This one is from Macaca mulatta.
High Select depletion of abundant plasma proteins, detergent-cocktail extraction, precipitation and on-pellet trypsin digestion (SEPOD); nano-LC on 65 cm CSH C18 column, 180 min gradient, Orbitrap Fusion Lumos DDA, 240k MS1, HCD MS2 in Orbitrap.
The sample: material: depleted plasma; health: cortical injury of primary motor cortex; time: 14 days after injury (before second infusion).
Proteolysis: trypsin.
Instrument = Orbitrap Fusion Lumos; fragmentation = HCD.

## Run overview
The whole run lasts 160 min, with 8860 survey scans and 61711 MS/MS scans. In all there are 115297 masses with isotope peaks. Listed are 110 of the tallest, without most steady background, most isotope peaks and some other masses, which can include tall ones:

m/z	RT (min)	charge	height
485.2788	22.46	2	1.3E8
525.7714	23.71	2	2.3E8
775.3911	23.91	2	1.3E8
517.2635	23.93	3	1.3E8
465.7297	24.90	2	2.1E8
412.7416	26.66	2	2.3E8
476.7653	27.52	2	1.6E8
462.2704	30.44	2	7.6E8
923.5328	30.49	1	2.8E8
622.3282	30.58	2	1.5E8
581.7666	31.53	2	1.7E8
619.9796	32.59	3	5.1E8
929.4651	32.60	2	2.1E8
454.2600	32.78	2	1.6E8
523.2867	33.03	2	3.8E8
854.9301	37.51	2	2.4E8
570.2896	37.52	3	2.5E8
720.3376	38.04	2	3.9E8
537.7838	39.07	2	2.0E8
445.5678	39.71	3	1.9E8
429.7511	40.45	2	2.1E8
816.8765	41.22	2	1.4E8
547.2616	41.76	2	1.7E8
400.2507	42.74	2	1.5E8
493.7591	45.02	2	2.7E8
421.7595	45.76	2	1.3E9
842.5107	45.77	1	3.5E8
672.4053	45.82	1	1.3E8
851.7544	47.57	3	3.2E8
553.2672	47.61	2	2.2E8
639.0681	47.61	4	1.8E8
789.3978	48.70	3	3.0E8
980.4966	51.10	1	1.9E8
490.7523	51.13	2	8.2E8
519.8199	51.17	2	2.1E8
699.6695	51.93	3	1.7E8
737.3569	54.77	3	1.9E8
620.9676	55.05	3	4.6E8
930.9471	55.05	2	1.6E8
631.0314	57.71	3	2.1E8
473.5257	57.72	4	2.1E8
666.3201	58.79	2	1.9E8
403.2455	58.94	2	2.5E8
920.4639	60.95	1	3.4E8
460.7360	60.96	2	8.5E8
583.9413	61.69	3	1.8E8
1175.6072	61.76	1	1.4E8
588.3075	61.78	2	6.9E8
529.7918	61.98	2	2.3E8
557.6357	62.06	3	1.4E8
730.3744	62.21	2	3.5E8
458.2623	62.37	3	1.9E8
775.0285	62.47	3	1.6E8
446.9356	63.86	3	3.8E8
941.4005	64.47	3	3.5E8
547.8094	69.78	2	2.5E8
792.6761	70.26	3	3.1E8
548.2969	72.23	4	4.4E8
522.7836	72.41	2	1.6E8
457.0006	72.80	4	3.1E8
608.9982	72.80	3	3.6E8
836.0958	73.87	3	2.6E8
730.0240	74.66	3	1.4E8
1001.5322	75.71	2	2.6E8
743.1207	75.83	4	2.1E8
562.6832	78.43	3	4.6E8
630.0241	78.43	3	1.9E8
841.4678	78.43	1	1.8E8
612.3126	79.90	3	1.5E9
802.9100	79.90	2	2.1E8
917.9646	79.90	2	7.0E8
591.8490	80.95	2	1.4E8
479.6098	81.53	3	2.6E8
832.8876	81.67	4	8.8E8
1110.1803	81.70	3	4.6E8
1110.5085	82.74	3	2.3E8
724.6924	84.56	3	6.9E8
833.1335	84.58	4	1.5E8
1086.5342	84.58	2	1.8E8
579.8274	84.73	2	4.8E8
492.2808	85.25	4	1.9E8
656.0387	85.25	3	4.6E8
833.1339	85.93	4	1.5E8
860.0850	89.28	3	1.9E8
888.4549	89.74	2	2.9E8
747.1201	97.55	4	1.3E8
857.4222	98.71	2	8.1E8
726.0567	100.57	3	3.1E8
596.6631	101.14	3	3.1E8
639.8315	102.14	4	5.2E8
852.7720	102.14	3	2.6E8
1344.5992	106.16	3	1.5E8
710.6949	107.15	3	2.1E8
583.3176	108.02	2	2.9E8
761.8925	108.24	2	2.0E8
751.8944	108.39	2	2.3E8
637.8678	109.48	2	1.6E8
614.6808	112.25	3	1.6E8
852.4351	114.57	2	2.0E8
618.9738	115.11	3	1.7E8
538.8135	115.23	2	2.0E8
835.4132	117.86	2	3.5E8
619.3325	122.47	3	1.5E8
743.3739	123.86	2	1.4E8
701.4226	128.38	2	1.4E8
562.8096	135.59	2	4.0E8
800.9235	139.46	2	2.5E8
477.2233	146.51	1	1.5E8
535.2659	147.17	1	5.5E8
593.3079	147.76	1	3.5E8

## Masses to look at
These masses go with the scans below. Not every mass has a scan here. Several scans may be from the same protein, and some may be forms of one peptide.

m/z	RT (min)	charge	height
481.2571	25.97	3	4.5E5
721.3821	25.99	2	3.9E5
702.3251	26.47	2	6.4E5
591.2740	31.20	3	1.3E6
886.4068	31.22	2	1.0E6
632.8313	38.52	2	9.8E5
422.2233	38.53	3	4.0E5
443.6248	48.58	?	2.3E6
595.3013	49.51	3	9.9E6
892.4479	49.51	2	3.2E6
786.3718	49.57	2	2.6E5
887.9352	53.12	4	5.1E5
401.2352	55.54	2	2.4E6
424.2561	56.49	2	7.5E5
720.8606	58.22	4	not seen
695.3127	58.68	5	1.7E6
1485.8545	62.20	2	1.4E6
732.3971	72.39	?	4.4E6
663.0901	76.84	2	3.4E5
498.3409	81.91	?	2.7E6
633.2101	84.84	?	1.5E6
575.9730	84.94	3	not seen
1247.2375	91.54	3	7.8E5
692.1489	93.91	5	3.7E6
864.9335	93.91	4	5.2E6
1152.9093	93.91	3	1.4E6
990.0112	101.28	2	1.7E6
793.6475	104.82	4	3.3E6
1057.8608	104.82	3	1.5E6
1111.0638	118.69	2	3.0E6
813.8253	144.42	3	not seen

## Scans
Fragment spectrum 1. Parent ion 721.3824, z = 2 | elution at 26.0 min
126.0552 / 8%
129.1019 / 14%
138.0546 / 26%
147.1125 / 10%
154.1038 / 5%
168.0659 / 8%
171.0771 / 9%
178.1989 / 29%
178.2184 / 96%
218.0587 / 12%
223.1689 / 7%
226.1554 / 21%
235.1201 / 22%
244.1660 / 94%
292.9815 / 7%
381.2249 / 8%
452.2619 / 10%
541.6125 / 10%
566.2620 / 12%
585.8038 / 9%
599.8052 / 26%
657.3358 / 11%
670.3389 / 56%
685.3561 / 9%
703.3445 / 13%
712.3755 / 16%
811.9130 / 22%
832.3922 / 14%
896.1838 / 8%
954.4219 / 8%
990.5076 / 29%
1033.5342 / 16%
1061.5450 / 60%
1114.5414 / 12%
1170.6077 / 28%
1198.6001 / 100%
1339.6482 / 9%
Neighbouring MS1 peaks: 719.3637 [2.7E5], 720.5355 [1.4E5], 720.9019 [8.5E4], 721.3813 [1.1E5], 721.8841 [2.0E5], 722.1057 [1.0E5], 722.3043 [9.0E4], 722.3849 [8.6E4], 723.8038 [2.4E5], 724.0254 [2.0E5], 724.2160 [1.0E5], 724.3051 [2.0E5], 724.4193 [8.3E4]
Fragment annotation: 147.1125 y1 | 244.1660 y2 | 381.2249 y3 | 452.2619 y4 | 990.5076 b9 | 1061.5450 b10 | 1198.6001 b11 | 599.8052 b11^2 | 129.1019 y1-H2O | 226.1554 y2-H2O | 1170.6077 a11 | 712.3755 prec-H2O^2 | 235.1201 internal-HP
Suggested sequence: GLRQGYSVEAHPK (90%)
From: Pentraxin family member (APCS, F7H1V9)

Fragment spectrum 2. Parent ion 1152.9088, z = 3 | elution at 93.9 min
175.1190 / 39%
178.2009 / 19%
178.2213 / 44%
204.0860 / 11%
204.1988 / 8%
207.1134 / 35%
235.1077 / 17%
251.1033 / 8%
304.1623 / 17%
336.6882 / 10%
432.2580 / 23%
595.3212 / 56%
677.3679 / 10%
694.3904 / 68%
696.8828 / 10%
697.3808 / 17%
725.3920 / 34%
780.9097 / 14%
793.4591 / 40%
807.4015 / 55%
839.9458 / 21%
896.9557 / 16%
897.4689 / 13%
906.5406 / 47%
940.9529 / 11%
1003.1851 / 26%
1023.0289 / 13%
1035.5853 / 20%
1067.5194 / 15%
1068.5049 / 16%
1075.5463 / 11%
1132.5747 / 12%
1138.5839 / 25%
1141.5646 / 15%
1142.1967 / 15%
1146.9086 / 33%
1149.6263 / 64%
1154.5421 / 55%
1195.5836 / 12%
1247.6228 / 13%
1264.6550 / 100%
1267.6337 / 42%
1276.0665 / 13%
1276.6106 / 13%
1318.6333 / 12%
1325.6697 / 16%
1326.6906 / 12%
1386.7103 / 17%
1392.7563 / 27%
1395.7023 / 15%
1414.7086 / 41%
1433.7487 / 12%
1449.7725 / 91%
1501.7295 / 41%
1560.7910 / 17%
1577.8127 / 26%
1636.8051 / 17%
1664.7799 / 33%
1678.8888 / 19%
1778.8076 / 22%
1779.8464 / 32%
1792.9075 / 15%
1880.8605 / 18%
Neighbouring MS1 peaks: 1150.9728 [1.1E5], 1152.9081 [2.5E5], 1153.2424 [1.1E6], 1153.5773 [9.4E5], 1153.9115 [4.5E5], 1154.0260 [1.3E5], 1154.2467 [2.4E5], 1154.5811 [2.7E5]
Fragment annotation: 175.1190 y1 | 304.1623 y2 | 432.2580 y3 | 595.3212 y4 | 694.3904 y5 | 793.4591 y6 | 906.5406 y7 | 1035.5853 y8 | 1149.6263 y9 | 1264.6550 y10 | 1392.7563 y11 | 696.8828 y11^2 | 1449.7725 y12 | 725.3920 y12^2 | 1577.8127 y13 | 1678.8888 y14 | 839.9458 y14^2 | 1792.9075 y15 | 896.9557 y15^2 | 1195.5836 y20^2 | 1325.6697 y22^2 | 235.1077 b2 | 807.4015 b7 | 1067.5194 b9 | 1154.5421 b10 | 1267.6337 b11 | 1414.7086 b12 | 1501.7295 b13 | 1664.7799 b14 | 677.3679 y5-NH3 | 1247.6228 y10-NH3 | 1560.7910 y13-NH3 | 780.9097 y13-NH3^2 | 207.1134 a2 | 1386.7103 a12 | 1636.8051 a14 | 1146.9086 prec-H2O^3 | 251.1033 internal-YS
Suggested sequence: AYTDLSRPYSLFSYNTQGKDNELVVYKER (99%)
From: Pentraxin family member (APCS, F7H1V9)

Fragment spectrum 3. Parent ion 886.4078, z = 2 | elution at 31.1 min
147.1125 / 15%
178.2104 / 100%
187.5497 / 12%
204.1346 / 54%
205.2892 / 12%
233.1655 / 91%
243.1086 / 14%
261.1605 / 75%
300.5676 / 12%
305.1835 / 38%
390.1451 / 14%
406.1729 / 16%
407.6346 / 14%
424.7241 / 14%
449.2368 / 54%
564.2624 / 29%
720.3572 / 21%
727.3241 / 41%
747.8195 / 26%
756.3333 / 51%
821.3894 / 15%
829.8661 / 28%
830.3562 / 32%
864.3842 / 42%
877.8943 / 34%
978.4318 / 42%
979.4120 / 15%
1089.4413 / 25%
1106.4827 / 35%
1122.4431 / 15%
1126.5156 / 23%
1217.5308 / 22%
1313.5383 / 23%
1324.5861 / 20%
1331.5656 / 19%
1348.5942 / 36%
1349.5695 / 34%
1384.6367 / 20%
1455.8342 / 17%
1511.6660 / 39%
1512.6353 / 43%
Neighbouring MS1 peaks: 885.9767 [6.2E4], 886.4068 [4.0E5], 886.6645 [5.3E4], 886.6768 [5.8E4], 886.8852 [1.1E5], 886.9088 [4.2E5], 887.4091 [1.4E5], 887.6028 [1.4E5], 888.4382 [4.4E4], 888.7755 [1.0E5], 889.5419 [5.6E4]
Fragment annotation: 147.1125 y1 | 204.1346 y2 | 305.1835 y3 | 449.2368 y5 | 564.2624 y6 | 727.3241 y7 | 864.3842 y8 | 978.4318 y9 | 1106.4827 y10 | 1348.5942 y12 | 1511.6660 y13 | 756.3333 y13^2 | 829.8661 y14^2 | 261.1605 b2 | 1217.5308 y11-NH3 | 1331.5656 y12-NH3 | 747.8195 y13-NH3^2 | 233.1655 a2 | 877.8943 prec-NH3^2 | 243.1086 internal-NQ | 406.1729 internal-YNQ
Suggested sequence: IFYNQQNHYDGSTGK (99%)
From: Adiponectin, C1Q and collagen domain containing (ADIPOQ, A0A1D5R549)

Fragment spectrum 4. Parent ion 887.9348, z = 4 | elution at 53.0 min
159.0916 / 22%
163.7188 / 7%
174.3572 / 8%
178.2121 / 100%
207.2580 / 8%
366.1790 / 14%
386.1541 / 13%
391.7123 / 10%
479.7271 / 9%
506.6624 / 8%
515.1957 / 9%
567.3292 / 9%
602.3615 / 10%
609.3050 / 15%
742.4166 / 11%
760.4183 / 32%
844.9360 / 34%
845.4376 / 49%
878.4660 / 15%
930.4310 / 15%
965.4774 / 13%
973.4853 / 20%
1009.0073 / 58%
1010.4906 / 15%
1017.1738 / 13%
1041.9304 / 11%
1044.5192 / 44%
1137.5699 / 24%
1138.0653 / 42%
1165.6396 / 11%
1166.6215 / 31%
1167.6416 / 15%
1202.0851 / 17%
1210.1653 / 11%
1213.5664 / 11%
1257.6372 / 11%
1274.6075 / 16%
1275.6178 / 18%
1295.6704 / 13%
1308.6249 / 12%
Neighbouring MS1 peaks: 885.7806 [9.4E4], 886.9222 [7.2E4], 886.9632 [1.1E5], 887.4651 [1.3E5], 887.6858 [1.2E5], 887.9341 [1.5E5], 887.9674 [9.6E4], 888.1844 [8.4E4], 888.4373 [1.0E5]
Fragment annotation: no assignments
Suggested sequence: no peptide assigned

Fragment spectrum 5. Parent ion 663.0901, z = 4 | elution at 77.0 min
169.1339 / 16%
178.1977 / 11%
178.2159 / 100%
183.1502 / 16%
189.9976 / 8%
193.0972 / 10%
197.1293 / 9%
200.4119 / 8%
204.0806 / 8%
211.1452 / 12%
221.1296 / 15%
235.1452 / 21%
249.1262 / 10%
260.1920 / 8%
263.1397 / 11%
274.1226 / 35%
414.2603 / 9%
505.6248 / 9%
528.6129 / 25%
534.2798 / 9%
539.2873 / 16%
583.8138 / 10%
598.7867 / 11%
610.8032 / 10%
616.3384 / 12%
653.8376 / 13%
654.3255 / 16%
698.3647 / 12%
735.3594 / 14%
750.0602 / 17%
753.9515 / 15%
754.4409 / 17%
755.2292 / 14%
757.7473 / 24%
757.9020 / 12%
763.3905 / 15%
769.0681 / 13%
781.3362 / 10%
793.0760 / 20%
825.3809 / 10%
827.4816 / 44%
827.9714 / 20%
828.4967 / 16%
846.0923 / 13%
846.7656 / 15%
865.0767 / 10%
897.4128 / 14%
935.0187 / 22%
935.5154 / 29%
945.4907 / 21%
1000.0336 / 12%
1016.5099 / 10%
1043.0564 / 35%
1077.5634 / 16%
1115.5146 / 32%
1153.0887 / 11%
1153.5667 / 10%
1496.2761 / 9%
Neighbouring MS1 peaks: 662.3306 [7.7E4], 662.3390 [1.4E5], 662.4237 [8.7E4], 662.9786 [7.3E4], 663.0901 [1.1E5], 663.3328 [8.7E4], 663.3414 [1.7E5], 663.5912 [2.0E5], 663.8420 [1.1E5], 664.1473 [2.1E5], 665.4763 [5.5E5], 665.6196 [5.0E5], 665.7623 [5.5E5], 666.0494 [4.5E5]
Fragment annotation: no assignments
Suggested sequence: none found

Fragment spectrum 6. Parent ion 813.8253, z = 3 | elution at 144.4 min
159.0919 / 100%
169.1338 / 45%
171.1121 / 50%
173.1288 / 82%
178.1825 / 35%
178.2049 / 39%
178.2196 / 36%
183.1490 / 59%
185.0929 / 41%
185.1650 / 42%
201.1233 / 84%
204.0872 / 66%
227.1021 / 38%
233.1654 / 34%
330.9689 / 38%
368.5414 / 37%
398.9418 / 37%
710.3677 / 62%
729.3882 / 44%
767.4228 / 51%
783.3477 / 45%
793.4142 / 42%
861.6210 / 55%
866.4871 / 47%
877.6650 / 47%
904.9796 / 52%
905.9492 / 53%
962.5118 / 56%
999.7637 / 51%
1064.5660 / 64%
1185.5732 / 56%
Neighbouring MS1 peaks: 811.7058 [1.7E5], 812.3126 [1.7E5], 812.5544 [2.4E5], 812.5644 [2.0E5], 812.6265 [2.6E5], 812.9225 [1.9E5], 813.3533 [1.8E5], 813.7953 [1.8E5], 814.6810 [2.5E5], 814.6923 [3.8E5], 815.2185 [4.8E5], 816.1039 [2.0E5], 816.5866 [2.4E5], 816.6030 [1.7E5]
Fragment annotation: no assignments
Suggested sequence: unknown

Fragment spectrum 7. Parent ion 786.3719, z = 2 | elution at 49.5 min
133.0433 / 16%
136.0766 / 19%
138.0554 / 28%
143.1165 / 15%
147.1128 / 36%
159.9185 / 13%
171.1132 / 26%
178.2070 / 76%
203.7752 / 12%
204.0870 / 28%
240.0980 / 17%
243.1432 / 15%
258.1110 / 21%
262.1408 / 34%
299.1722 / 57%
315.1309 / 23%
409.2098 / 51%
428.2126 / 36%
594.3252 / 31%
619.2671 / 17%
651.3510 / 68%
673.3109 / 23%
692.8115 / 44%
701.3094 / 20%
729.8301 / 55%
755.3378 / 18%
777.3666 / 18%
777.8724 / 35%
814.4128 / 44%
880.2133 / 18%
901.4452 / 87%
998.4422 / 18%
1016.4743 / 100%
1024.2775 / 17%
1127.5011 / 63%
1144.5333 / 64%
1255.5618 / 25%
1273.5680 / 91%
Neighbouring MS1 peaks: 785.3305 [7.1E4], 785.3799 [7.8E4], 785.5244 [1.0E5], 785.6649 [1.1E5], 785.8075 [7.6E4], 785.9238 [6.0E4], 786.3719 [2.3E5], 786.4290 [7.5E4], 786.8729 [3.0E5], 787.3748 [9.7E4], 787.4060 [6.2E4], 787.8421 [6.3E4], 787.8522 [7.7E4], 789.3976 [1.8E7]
Fragment annotation: 147.1128 y1 | 262.1408 y2 | 409.2098 y3 | 594.3252 y5 | 651.3510 y6 | 814.4128 y7 | 901.4452 y8 | 1016.4743 y9 | 1144.5333 y10 | 1273.5680 y11 | 729.8301 y13^2 | 171.1132 b2 | 299.1722 b3 | 428.2126 b4 | 1127.5011 y10-NH3 | 1255.5618 y11-H2O | 692.8115 y12-NH3^2 | 143.1165 a2 | 777.3666 prec-H2O^2 | 240.0980 internal-QE-H2O | 258.1110 internal-QE | 315.1309 internal-GQE | 136.0766 imm Y
Suggested sequence: LGQEQDSYGGKFDK (99%)
From: Pentraxin family member (APCS, F7H1V9)

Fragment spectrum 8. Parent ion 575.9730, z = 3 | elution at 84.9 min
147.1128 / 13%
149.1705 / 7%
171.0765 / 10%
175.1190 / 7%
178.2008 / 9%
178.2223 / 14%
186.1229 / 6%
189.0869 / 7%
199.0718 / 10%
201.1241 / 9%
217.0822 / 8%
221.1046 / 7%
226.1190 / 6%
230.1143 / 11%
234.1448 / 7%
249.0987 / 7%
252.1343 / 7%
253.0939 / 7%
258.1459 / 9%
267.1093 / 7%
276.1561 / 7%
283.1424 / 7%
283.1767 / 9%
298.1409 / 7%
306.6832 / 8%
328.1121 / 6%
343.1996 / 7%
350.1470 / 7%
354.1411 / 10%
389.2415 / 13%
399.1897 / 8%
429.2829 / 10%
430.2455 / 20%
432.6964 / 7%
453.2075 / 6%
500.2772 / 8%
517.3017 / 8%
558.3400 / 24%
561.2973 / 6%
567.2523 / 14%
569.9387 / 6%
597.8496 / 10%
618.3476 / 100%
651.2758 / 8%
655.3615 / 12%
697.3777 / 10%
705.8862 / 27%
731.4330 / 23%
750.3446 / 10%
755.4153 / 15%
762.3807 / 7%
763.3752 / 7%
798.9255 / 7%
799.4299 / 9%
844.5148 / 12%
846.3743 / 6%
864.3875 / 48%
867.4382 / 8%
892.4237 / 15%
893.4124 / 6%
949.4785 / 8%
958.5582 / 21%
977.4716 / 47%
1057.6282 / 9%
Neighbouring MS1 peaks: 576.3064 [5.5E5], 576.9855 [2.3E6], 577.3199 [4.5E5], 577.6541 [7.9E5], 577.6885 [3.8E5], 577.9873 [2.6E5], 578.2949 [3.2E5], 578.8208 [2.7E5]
Fragment annotation: 147.1128 y1 | 276.1561 y2 | 389.2415 y3 | 517.3017 y4 | 618.3476 y5 | 731.4330 y6 | 844.5148 y7 | 958.5582 y8 | 1057.6282 y9 | 597.8496 y10^2 | 655.3615 y11^2 | 705.8862 y12^2 | 755.4153 y13^2 | 217.0822 b2 | 258.1459 y2-H2O | 500.2772 y4-NH3 | 697.3777 y12-NH3^2 | 199.0718 b2-H2O | 298.1409 b3-H2O | 399.1897 b4-H2O | 651.2758 b6-H2O | 750.3446 b7-H2O | 864.3875 b8-H2O | 432.6964 b8-H2O^2 | 977.4716 b9-H2O | 189.0869 a2 | 201.1241 internal-VT | 230.1143 internal-TQ | 253.0939 internal-DH | 343.1996 internal-ITQ | 354.1411 internal-TDH | 453.2075 internal-VTDH
Suggested sequence: ESVTDHVNLITQLEK (99%)
From: Pentraxin family member (APCS, F7H1V9)

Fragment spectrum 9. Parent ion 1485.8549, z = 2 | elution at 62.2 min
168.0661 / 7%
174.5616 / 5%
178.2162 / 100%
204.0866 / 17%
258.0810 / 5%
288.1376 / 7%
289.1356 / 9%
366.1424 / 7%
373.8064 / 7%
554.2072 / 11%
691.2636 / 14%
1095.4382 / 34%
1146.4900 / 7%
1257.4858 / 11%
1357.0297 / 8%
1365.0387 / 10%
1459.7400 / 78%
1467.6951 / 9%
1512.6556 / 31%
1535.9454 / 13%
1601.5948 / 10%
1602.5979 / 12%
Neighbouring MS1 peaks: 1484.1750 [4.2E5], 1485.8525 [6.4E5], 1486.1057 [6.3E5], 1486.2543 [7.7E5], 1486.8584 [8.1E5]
Fragment annotation: no assignments
Suggested sequence: not identified

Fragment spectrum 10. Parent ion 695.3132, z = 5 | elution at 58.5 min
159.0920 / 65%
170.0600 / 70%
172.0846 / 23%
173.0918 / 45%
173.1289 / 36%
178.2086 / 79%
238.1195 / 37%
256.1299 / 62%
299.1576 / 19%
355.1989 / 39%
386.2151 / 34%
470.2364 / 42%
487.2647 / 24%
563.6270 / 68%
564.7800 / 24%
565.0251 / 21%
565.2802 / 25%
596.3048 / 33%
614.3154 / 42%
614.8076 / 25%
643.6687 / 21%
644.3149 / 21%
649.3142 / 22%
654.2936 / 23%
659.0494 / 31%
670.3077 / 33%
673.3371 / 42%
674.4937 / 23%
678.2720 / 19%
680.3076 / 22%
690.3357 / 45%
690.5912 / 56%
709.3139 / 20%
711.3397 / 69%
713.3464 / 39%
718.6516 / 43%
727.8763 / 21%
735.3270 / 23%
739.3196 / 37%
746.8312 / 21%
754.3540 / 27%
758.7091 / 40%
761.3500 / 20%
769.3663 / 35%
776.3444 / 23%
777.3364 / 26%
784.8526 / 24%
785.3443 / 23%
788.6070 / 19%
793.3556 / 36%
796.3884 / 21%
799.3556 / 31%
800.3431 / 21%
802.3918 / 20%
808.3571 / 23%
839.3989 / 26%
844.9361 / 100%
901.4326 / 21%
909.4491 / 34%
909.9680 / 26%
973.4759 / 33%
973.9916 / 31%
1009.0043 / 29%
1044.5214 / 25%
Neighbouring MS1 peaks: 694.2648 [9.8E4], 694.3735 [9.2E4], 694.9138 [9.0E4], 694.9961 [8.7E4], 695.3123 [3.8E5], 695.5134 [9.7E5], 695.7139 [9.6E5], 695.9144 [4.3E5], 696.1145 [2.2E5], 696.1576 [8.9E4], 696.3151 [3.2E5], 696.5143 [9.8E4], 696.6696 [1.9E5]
Fragment annotation: no assignments
Suggested sequence: no peptide assigned

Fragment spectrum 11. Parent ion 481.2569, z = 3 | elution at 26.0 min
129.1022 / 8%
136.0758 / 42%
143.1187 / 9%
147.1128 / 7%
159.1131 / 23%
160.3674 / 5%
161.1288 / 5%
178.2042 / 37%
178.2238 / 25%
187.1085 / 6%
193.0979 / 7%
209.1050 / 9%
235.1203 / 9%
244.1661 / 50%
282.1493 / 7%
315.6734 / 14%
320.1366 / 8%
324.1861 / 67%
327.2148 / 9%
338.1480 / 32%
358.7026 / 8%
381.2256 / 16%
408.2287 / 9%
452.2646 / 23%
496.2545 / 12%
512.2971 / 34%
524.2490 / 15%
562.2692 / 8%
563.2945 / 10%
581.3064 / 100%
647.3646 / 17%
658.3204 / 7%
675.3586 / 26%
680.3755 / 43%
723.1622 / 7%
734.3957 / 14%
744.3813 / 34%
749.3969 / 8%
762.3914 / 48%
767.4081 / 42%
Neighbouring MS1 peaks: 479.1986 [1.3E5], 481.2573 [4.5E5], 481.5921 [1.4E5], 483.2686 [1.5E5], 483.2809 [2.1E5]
The same neutral mass as scan 1, in a different charge state and at about the same time. Shared peaks include scan 1's y1, y2, y3 and y4.
Fragment annotation: 147.1128 y1 | 244.1661 y2 | 381.2256 y3 | 452.2646 y4 | 581.3064 y5 | 680.3755 y6 | 767.4081 y7 | 327.2148 b3 | 512.2971 b5 | 675.3586 b6 | 762.3914 b7 | 129.1022 y1-H2O | 563.2945 y5-H2O | 282.1493 y5-H2O^2 | 749.3969 y7-H2O | 744.3813 b7-H2O | 143.1187 a2 | 647.3646 a6 | 734.3957 a7 | 159.1131 internal-SV-CO | 187.1085 internal-SV | 209.1050 internal-AH | 235.1203 internal-HP | 320.1366 internal-EAH-H2O | 338.1480 internal-EAH | 136.0758 imm Y
Suggested sequence: GLRQGYSVEAHPK (99%)
From: Pentraxin family member (APCS, F7H1V9)

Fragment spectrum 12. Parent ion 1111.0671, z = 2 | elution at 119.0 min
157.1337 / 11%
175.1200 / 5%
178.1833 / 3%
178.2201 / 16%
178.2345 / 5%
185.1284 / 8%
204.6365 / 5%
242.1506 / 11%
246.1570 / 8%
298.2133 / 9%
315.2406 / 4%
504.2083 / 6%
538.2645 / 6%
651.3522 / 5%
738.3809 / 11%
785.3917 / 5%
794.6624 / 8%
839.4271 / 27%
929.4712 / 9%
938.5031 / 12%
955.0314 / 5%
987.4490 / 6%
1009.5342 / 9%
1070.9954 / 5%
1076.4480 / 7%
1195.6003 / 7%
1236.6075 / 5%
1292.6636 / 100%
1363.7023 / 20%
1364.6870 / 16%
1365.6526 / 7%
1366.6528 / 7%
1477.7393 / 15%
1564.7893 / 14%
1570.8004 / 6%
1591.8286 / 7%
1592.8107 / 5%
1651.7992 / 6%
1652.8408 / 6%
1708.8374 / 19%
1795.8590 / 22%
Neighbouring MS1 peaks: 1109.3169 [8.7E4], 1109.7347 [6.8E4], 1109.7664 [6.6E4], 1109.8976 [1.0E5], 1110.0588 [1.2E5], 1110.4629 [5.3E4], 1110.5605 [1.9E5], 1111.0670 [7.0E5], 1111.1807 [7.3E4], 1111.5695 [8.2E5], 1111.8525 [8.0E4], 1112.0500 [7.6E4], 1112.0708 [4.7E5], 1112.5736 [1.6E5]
Fragment annotation: 175.1200 y1 | 246.1570 y2 | 538.2645 y4 | 651.3522 y5 | 738.3809 y6 | 839.4271 y7 | 938.5031 y8 | 1009.5342 y9 | 1195.6003 y10 | 1292.6636 y11 | 1363.7023 y12 | 1477.7393 y13 | 1564.7893 y14 | 1651.7992 y15 | 1708.8374 y16 | 1795.8590 y17 | 185.1284 b2 | 298.2133 b3 | 929.4712 b10 | 1570.8004 b16 | 1364.6870 b14-H2O | 157.1337 a2 | 242.1506 internal-LQ
Suggested sequence: AILQSGSSNAPWAVTSLYEAR (99%)
From: Carboxylic ester hydrolase (BCHE, H9FXZ3)

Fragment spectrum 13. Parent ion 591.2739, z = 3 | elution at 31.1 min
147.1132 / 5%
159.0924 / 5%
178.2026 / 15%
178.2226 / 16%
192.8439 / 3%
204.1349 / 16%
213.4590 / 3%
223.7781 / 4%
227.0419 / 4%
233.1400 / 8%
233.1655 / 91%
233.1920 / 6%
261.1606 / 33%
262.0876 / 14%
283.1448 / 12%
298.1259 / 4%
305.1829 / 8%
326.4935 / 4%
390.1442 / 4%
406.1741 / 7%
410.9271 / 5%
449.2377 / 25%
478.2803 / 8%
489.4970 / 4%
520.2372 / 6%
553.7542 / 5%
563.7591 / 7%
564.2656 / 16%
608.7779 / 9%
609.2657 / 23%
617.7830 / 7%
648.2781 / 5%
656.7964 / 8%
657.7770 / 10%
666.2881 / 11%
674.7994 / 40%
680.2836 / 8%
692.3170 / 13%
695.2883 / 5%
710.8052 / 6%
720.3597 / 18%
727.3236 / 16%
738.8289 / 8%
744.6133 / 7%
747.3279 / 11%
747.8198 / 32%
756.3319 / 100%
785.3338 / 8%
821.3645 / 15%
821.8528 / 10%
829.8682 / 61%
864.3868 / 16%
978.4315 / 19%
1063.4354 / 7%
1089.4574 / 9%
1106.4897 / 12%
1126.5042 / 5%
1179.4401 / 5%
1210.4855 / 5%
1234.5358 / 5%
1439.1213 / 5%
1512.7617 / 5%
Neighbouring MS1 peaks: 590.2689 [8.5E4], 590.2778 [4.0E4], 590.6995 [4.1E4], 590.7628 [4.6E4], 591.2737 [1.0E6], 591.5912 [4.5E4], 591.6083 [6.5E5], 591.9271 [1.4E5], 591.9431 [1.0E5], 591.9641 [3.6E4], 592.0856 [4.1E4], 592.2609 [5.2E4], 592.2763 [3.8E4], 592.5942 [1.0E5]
The same neutral mass as scan 3, at another charge and at about the same time. The peaks in common include scan 3's y5, y6, y7, y8, y9, y10, y13^2 and y14^2.
Fragment annotation: 147.1132 y1 | 204.1349 y2 | 305.1829 y3 | 449.2377 y5 | 564.2656 y6 | 727.3236 y7 | 864.3868 y8 | 978.4315 y9 | 1106.4897 y10 | 553.7542 y10^2 | 617.7830 y11^2 | 674.7994 y12^2 | 756.3319 y13^2 | 829.8682 y14^2 | 261.1606 b2 | 1089.4574 y10-NH3 | 608.7779 y11-H2O^2 | 609.2657 y11-NH3^2 | 666.2881 y12-NH3^2 | 747.3279 y13-H2O^2 | 747.8198 y13-NH3^2 | 233.1655 a2 | 406.1741 internal-YNQ
Suggested sequence: IFYNQQNHYDGSTGK (99%)
From: Adiponectin, C1Q and collagen domain containing (ADIPOQ, A0A1D5R549)

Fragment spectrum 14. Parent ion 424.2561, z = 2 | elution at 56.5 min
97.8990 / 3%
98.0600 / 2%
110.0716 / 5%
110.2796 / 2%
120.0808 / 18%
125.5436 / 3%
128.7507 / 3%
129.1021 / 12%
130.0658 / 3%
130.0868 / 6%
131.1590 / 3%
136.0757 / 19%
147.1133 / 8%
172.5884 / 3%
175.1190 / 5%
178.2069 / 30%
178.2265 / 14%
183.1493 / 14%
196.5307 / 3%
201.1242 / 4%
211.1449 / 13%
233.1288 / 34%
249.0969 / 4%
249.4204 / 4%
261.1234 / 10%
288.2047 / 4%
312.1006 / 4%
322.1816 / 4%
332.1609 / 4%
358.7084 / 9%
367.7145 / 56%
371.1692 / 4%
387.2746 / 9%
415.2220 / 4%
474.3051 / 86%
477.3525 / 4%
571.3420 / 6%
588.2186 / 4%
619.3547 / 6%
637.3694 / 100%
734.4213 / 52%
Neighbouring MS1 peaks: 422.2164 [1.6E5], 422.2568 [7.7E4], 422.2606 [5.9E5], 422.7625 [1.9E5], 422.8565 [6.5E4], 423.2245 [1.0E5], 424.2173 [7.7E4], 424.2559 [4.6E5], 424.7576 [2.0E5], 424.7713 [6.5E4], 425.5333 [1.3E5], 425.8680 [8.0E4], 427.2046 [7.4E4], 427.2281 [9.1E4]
Fragment annotation: 175.1190 y1 | 288.2047 y2 | 387.2746 y3 | 474.3051 y4 | 637.3694 y5 | 734.4213 y6 | 367.7145 y6^2 | 211.1449 b2 | 619.3547 y5-H2O | 358.7084 y6-H2O^2 | 183.1493 a2 | 233.1288 internal-PY-CO | 261.1234 internal-PY | 136.0757 imm Y
Suggested sequence: LPYSVIR (99%)
From: CD109 antigen (EGK_15081, G7MPR0)

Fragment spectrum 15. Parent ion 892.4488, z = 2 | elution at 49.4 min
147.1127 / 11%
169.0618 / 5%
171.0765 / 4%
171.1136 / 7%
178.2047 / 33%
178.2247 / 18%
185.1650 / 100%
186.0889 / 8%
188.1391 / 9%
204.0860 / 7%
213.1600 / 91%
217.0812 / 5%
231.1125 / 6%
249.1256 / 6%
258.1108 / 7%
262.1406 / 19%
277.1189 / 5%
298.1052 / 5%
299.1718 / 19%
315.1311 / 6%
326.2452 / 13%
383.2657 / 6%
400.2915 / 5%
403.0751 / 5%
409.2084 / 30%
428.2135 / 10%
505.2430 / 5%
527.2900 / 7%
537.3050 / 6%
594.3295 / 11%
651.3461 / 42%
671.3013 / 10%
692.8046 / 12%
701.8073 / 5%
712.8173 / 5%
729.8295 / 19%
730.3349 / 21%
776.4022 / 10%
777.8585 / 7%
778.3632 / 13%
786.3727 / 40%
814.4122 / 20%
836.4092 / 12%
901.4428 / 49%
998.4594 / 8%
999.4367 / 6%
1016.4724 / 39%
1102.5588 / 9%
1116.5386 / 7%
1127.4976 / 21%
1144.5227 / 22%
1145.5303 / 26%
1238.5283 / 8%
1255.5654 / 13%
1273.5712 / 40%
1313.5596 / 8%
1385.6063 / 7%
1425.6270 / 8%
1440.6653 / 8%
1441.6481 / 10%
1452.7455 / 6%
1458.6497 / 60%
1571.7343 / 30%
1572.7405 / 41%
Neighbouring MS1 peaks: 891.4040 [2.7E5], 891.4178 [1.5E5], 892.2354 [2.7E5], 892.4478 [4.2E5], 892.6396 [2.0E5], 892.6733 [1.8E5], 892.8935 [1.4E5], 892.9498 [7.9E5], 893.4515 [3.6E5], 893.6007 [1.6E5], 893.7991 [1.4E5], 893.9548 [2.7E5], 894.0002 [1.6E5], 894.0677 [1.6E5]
Relative to scan 7, this peptide measures about 212.15 Da heavier. The peaks in common include that scan's y5, y6, y7, y8, y9, y10, y11 and y13^2. Moved by the same mass: scan 7's b2 to 383.2657 (b4 here).
Fragment annotation: 147.1127 y1 | 262.1406 y2 | 409.2084 y3 | 537.3050 y4 | 594.3295 y5 | 651.3461 y6 | 814.4122 y7 | 901.4428 y8 | 1016.4724 y9 | 1144.5227 y10 | 1273.5712 y11 | 1458.6497 y13 | 729.8295 y13^2 | 1571.7343 y14 | 786.3727 y14^2 | 213.1600 b2 | 326.2452 b3 | 383.2657 b4 | 998.4594 y9-H2O | 999.4367 y9-NH3 | 1127.4976 y10-NH3 | 1255.5654 y11-H2O | 692.8046 y12-NH3^2 | 777.8585 y14-NH3^2 | 185.1650 a2 | 171.1136 internal-LG | 186.0889 internal-GQ | 258.1108 internal-QE | 299.1718 internal-LGQ | 315.1311 internal-GQE | 428.2135 internal-LGQE | 730.3349 y13^2 iso1 | 1145.5303 y10 iso1 | 1572.7405 y14 iso1
Suggested sequence: IVLGQEQDSYGGKFDK (99%)
From: Pentraxin family member (APCS, F7H1V9)

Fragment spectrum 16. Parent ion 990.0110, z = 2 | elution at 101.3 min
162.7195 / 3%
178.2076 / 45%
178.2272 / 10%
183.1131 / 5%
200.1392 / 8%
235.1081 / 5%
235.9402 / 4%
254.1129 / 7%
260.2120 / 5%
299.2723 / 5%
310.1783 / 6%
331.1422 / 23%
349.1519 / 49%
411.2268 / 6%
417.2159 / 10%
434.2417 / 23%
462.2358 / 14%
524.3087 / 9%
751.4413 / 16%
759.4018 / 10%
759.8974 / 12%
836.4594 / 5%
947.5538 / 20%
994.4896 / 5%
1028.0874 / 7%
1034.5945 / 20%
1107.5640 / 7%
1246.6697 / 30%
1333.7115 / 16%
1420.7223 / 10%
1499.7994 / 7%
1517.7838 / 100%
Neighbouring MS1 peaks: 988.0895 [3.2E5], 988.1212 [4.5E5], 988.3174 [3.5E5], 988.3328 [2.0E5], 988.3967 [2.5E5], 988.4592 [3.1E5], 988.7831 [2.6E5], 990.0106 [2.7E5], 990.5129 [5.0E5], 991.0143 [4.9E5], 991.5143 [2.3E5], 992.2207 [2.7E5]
Fragment annotation: 310.1783 y2 | 411.2268 y3 | 524.3087 y4 | 751.4413 y7 | 947.5538 y9 | 1034.5945 y10 | 1246.6697 y12 | 1333.7115 y13 | 1420.7223 y14 | 1517.7838 y15 | 759.4018 y15^2 | 235.1081 b2 | 349.1519 b3 | 462.2358 b4 | 1499.7994 y15-H2O | 331.1422 b3-H2O | 434.2417 a4 | 759.8974 y15^2 iso1
Suggested sequence: FSNIPSSPDSPVGGIITYK (99%)
From: Adhesion G protein-coupled receptor F5 (ADGRF5, F7GTW7)

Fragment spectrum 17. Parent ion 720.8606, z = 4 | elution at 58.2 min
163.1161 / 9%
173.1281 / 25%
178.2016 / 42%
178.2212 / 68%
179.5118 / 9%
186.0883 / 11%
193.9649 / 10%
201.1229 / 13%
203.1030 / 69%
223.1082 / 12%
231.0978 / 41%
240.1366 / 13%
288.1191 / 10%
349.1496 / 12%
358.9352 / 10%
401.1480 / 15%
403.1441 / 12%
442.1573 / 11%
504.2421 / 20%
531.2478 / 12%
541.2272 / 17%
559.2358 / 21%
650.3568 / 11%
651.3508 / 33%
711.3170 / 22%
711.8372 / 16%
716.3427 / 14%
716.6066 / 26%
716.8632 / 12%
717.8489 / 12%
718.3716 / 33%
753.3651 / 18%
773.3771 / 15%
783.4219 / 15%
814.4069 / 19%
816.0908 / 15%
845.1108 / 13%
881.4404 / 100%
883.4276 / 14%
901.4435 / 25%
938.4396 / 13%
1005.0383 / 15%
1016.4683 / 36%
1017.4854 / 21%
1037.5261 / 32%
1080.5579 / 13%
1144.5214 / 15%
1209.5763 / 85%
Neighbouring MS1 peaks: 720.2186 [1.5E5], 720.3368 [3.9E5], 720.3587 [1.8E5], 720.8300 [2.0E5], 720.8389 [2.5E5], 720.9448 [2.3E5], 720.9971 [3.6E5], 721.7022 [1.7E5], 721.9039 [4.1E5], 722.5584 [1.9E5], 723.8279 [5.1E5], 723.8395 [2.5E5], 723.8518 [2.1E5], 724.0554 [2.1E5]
Compared with scan 15, this peptide measures about 1096.53 Da heavier. Shared peaks include scan 15's y6, y7, y8, y9 and y10.
Fragment annotation: 651.3508 y6 | 814.4069 y7 | 901.4435 y8 | 1016.4683 y9 | 1144.5214 y10 | 1005.0383 y18^2 | 186.0883 b2 | 349.1496 b3 | 883.4276 y8-H2O | 716.3427 prec-H2O^4 | 716.6066 prec-NH3^4 | 716.8632 prec-NH3^4 iso1
Suggested sequence: QGYSVEAHPKIVLGQEQDSYGGKFDK (90%)
From: Pentraxin family member (APCS, F7H1V9)
Probably mixed in: TEGDGVYTLNNEK [z=2] - 231.0978 b2 | 288.1191 b3 | 403.1441 b4 | 504.2421 y4 | 559.2358 b6 | 718.3716 y6 | 881.4404 y7 | 1037.5261 y9 | 1209.5763 y11

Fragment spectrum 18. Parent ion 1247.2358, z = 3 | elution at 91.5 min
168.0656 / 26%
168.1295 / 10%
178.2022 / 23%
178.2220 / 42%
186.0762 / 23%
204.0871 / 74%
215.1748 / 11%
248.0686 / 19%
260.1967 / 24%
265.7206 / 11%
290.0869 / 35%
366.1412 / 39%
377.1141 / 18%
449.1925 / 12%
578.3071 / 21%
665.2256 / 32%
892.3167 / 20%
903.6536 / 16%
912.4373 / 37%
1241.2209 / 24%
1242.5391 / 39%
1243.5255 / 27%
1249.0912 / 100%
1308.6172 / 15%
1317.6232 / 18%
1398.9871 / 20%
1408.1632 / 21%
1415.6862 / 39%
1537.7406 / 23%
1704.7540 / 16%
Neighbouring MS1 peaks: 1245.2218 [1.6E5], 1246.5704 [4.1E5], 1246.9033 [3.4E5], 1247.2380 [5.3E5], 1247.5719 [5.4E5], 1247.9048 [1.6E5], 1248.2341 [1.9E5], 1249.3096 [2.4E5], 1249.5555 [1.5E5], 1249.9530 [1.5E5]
Fragment annotation: no assignments
Suggested sequence: no confident match

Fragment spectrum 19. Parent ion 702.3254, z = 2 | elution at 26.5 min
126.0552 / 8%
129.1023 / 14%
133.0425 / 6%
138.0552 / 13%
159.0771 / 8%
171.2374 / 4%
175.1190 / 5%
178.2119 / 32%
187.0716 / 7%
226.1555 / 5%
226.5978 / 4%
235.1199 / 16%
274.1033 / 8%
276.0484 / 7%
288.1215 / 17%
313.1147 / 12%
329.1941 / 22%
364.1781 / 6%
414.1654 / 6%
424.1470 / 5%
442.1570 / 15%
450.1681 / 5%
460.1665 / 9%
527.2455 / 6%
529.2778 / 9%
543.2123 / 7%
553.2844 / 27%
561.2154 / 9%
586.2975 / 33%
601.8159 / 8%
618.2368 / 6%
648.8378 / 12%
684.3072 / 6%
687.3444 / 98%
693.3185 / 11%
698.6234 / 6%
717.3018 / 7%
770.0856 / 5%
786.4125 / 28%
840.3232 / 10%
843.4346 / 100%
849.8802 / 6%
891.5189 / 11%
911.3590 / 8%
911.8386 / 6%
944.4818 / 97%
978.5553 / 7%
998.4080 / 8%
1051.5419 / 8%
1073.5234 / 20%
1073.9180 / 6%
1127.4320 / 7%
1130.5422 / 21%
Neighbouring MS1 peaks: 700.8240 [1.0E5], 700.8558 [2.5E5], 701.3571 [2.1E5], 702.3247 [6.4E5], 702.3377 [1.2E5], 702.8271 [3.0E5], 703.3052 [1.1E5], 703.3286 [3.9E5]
Fragment annotation: 175.1190 y1 | 329.1941 y3 | 529.2778 y5 | 586.2975 y6 | 687.3444 y7 | 786.4125 y8 | 843.4346 y9 | 944.4818 y10 | 1073.5234 y11 | 1130.5422 y12 | 274.1033 b3 | 460.1665 b5 | 561.2154 b6 | 618.2368 b7 | 717.3018 b8 | 313.1147 b4-H2O | 442.1570 b5-H2O | 693.3185 prec-H2O^2 | 159.0771 internal-TG | 187.0716 internal-GE | 288.1215 internal-TGE
Suggested sequence: GDTGETGVTGAEGPR (99%)
From: Adiponectin, C1Q and collagen domain containing (ADIPOQ, A0A1D5R549)

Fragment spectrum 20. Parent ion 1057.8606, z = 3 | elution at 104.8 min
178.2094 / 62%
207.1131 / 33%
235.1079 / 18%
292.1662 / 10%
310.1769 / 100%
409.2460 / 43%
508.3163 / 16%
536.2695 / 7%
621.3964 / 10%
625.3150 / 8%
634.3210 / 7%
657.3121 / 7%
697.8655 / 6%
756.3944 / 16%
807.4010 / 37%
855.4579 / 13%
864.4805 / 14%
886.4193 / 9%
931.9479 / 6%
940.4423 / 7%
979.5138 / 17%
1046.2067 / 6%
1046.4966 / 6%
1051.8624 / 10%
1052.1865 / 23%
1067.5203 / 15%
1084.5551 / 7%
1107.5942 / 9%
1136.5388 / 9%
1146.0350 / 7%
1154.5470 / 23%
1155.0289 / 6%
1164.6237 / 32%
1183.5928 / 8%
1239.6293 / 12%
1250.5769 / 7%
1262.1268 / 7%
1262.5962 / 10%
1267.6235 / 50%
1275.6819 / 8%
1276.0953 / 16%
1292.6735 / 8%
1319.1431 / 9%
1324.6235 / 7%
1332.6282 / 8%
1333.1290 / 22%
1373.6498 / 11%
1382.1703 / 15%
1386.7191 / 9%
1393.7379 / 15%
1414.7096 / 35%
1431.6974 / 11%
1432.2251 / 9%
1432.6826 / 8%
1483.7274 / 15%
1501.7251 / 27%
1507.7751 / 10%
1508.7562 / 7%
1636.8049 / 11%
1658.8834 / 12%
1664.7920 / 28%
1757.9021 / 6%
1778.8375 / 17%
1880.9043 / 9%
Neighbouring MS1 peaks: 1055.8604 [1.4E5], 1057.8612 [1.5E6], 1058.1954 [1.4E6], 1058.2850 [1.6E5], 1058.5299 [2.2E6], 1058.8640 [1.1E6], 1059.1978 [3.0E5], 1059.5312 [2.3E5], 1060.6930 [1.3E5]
Relative to scan 2, this peptide measures about 285.14 Da lighter. Shared peaks include that scan's b2, b7, b9, b10, b11, b12, b13 and b14. Shifted by that mass: scan 2's y4 to 310.1769 (y2 here), y5 to 409.2460 (y3 here), y6 to 508.3163 (y4 here), y7 to 621.3964 (y5 here), y9 to 864.4805 (y7 here).
Fragment annotation: 310.1769 y2 | 409.2460 y3 | 508.3163 y4 | 621.3964 y5 | 864.4805 y7 | 979.5138 y8 | 1107.5942 y9 | 1164.6237 y10 | 1292.6735 y11 | 1393.7379 y12 | 1507.7751 y13 | 1757.9021 y15 | 235.1079 b2 | 807.4010 b7 | 1067.5203 b9 | 1154.5470 b10 | 1267.6235 b11 | 634.3210 b11^2 | 1414.7096 b12 | 1501.7251 b13 | 1664.7920 b14 | 1778.8375 b15 | 940.4423 b16^2 | 1276.0953 b22^2 | 1332.6282 b23^2 | 1382.1703 b24^2 | 1431.6974 b25^2 | 292.1662 y2-H2O | 1275.6819 y11-NH3 | 1136.5388 b10-H2O | 625.3150 b11-H2O^2 | 1483.7274 b13-H2O | 931.9479 b16-NH3^2 | 1146.0350 b20-NH3^2 | 1373.6498 b24-NH3^2 | 207.1131 a2 | 1239.6293 a11 | 1636.8049 a14 | 1051.8624 prec-H2O^3 | 1052.1865 prec-NH3^3 | 1333.1290 b23^2 iso1
Suggested sequence: AYTDLSRPYSLFSYNTQGKDNELVVYK (99%)
From: Pentraxin family member (APCS, F7H1V9)

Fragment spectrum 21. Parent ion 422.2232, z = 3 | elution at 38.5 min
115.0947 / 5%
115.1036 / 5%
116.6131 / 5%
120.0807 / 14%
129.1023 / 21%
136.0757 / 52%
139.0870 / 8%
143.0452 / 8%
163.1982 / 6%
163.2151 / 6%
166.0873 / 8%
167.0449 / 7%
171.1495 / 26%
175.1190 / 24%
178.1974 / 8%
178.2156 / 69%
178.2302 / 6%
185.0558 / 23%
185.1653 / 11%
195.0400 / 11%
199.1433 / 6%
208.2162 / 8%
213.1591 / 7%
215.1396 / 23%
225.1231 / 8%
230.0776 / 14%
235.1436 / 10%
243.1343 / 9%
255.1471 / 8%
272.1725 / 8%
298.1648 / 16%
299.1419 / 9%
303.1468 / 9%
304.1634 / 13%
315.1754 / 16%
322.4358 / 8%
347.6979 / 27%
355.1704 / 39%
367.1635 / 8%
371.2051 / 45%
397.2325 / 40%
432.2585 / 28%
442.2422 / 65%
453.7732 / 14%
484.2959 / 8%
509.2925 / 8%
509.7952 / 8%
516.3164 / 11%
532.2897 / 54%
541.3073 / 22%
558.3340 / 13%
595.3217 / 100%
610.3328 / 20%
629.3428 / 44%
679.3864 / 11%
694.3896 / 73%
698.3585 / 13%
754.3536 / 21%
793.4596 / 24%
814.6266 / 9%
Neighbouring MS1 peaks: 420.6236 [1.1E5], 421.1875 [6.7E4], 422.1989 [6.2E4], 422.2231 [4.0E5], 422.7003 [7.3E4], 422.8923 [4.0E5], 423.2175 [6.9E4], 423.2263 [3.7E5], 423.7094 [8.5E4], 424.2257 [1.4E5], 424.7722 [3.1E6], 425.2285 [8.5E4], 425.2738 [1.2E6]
Relative to scan 2, the neutral mass is about 2192.06 Da lighter. Shared peaks include scan 2's y1, y2, y3, y4, y5 and y6.
Fragment annotation: 175.1190 y1 | 304.1634 y2 | 432.2585 y3 | 595.3217 y4 | 298.1648 y4^2 | 694.3896 y5 | 347.6979 y5^2 | 793.4596 y6 | 397.2325 y6^2 | 453.7732 y7^2 | 230.0776 b2 | 509.2925 y8-H2O^2 | 136.0757 imm Y | 509.7952 y8-H2O^2 iso1
Suggested sequence: DNELVVYKER (99%)
From: Pentraxin family member (APCS, F7H1V9)

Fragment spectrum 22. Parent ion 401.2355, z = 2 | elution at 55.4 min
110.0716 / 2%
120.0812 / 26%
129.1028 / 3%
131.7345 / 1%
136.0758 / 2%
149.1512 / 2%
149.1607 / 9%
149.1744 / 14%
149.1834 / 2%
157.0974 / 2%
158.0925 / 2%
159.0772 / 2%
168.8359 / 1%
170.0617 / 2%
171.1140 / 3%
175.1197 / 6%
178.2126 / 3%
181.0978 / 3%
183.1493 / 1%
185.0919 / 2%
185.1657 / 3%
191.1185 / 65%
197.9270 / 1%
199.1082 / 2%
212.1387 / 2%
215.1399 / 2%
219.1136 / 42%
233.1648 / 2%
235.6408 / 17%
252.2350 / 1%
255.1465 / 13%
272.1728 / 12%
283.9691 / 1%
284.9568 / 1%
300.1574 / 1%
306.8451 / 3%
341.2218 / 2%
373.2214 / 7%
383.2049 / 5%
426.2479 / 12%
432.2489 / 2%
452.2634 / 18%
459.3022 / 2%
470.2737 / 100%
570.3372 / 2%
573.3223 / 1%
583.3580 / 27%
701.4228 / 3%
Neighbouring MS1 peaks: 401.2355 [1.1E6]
Fragment annotation: 175.1197 y1 | 272.1728 y2 | 373.2214 y3 | 470.2737 y4 | 235.6408 y4^2 | 583.3580 y5 | 219.1136 b2 | 158.0925 y1-NH3 | 255.1465 y2-NH3 | 452.2634 y4-H2O | 191.1185 a2 | 171.1140 internal-PT-CO | 181.0978 internal-PT-H2O | 199.1082 internal-PT | 120.0812 imm F
Suggested sequence: AFLPTPR (99%)
From: Apolipoprotein M (APOM, F7CSV4)

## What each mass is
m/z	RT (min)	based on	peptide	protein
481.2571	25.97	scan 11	GLRQGYSVEAHPK	APCS
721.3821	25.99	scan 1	GLRQGYSVEAHPK	APCS
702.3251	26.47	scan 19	GDTGETGVTGAEGPR	ADIPOQ
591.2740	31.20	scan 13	IFYNQQNHYDGSTGK	ADIPOQ
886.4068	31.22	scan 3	IFYNQQNHYDGSTGK	ADIPOQ
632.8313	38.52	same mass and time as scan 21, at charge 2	DNELVVYKER	APCS
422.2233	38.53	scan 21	DNELVVYKER	APCS
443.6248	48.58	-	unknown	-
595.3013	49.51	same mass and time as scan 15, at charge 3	IVLGQEQDSYGGKFDK	APCS
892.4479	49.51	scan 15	IVLGQEQDSYGGKFDK	APCS
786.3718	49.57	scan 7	LGQEQDSYGGKFDK	APCS
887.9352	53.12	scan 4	unknown	-
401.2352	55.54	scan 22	AFLPTPR	APOM
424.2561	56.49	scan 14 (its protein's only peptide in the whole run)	LPYSVIR	CD109 antigen (G7MPR0) (rests on one peptide)
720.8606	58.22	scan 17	QGYSVEAHPKIVLGQEQDSYGGKFDK	APCS
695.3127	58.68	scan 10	unknown	-
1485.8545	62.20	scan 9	unknown	-
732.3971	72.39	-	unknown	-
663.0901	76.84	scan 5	unknown	-
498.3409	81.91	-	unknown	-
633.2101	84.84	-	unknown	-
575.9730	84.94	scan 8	ESVTDHVNLITQLEK	APCS
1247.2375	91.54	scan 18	unknown	-
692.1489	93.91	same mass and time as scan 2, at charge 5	AYTDLSRPYSLFSYNTQGKDNELVVYKER	APCS
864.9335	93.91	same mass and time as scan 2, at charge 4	AYTDLSRPYSLFSYNTQGKDNELVVYKER	APCS
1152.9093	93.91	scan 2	AYTDLSRPYSLFSYNTQGKDNELVVYKER	APCS
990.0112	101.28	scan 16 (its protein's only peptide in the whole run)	FSNIPSSPDSPVGGIITYK	ADGRF5 (rests on one peptide)
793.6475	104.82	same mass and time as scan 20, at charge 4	AYTDLSRPYSLFSYNTQGKDNELVVYK	APCS
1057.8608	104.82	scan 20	AYTDLSRPYSLFSYNTQGKDNELVVYK	APCS
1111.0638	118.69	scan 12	AILQSGSSNAPWAVTSLYEAR	BCHE
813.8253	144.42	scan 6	unknown	-

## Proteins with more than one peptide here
- Scans 1, 2, 7, 8, 11, 15, 17, 20 and 21: 8 peptides of Pentraxin family member (APCS, F7H1V9). These scans cover residues 33-47, 58-86 and 137-165 of its 223 residues.
- Scans 3, 13 and 19: 2 peptides of Adiponectin, C1Q and collagen domain containing (ADIPOQ, A0A1D5R549). These scans cover residues 108-122 and 165-179 of its 274 residues.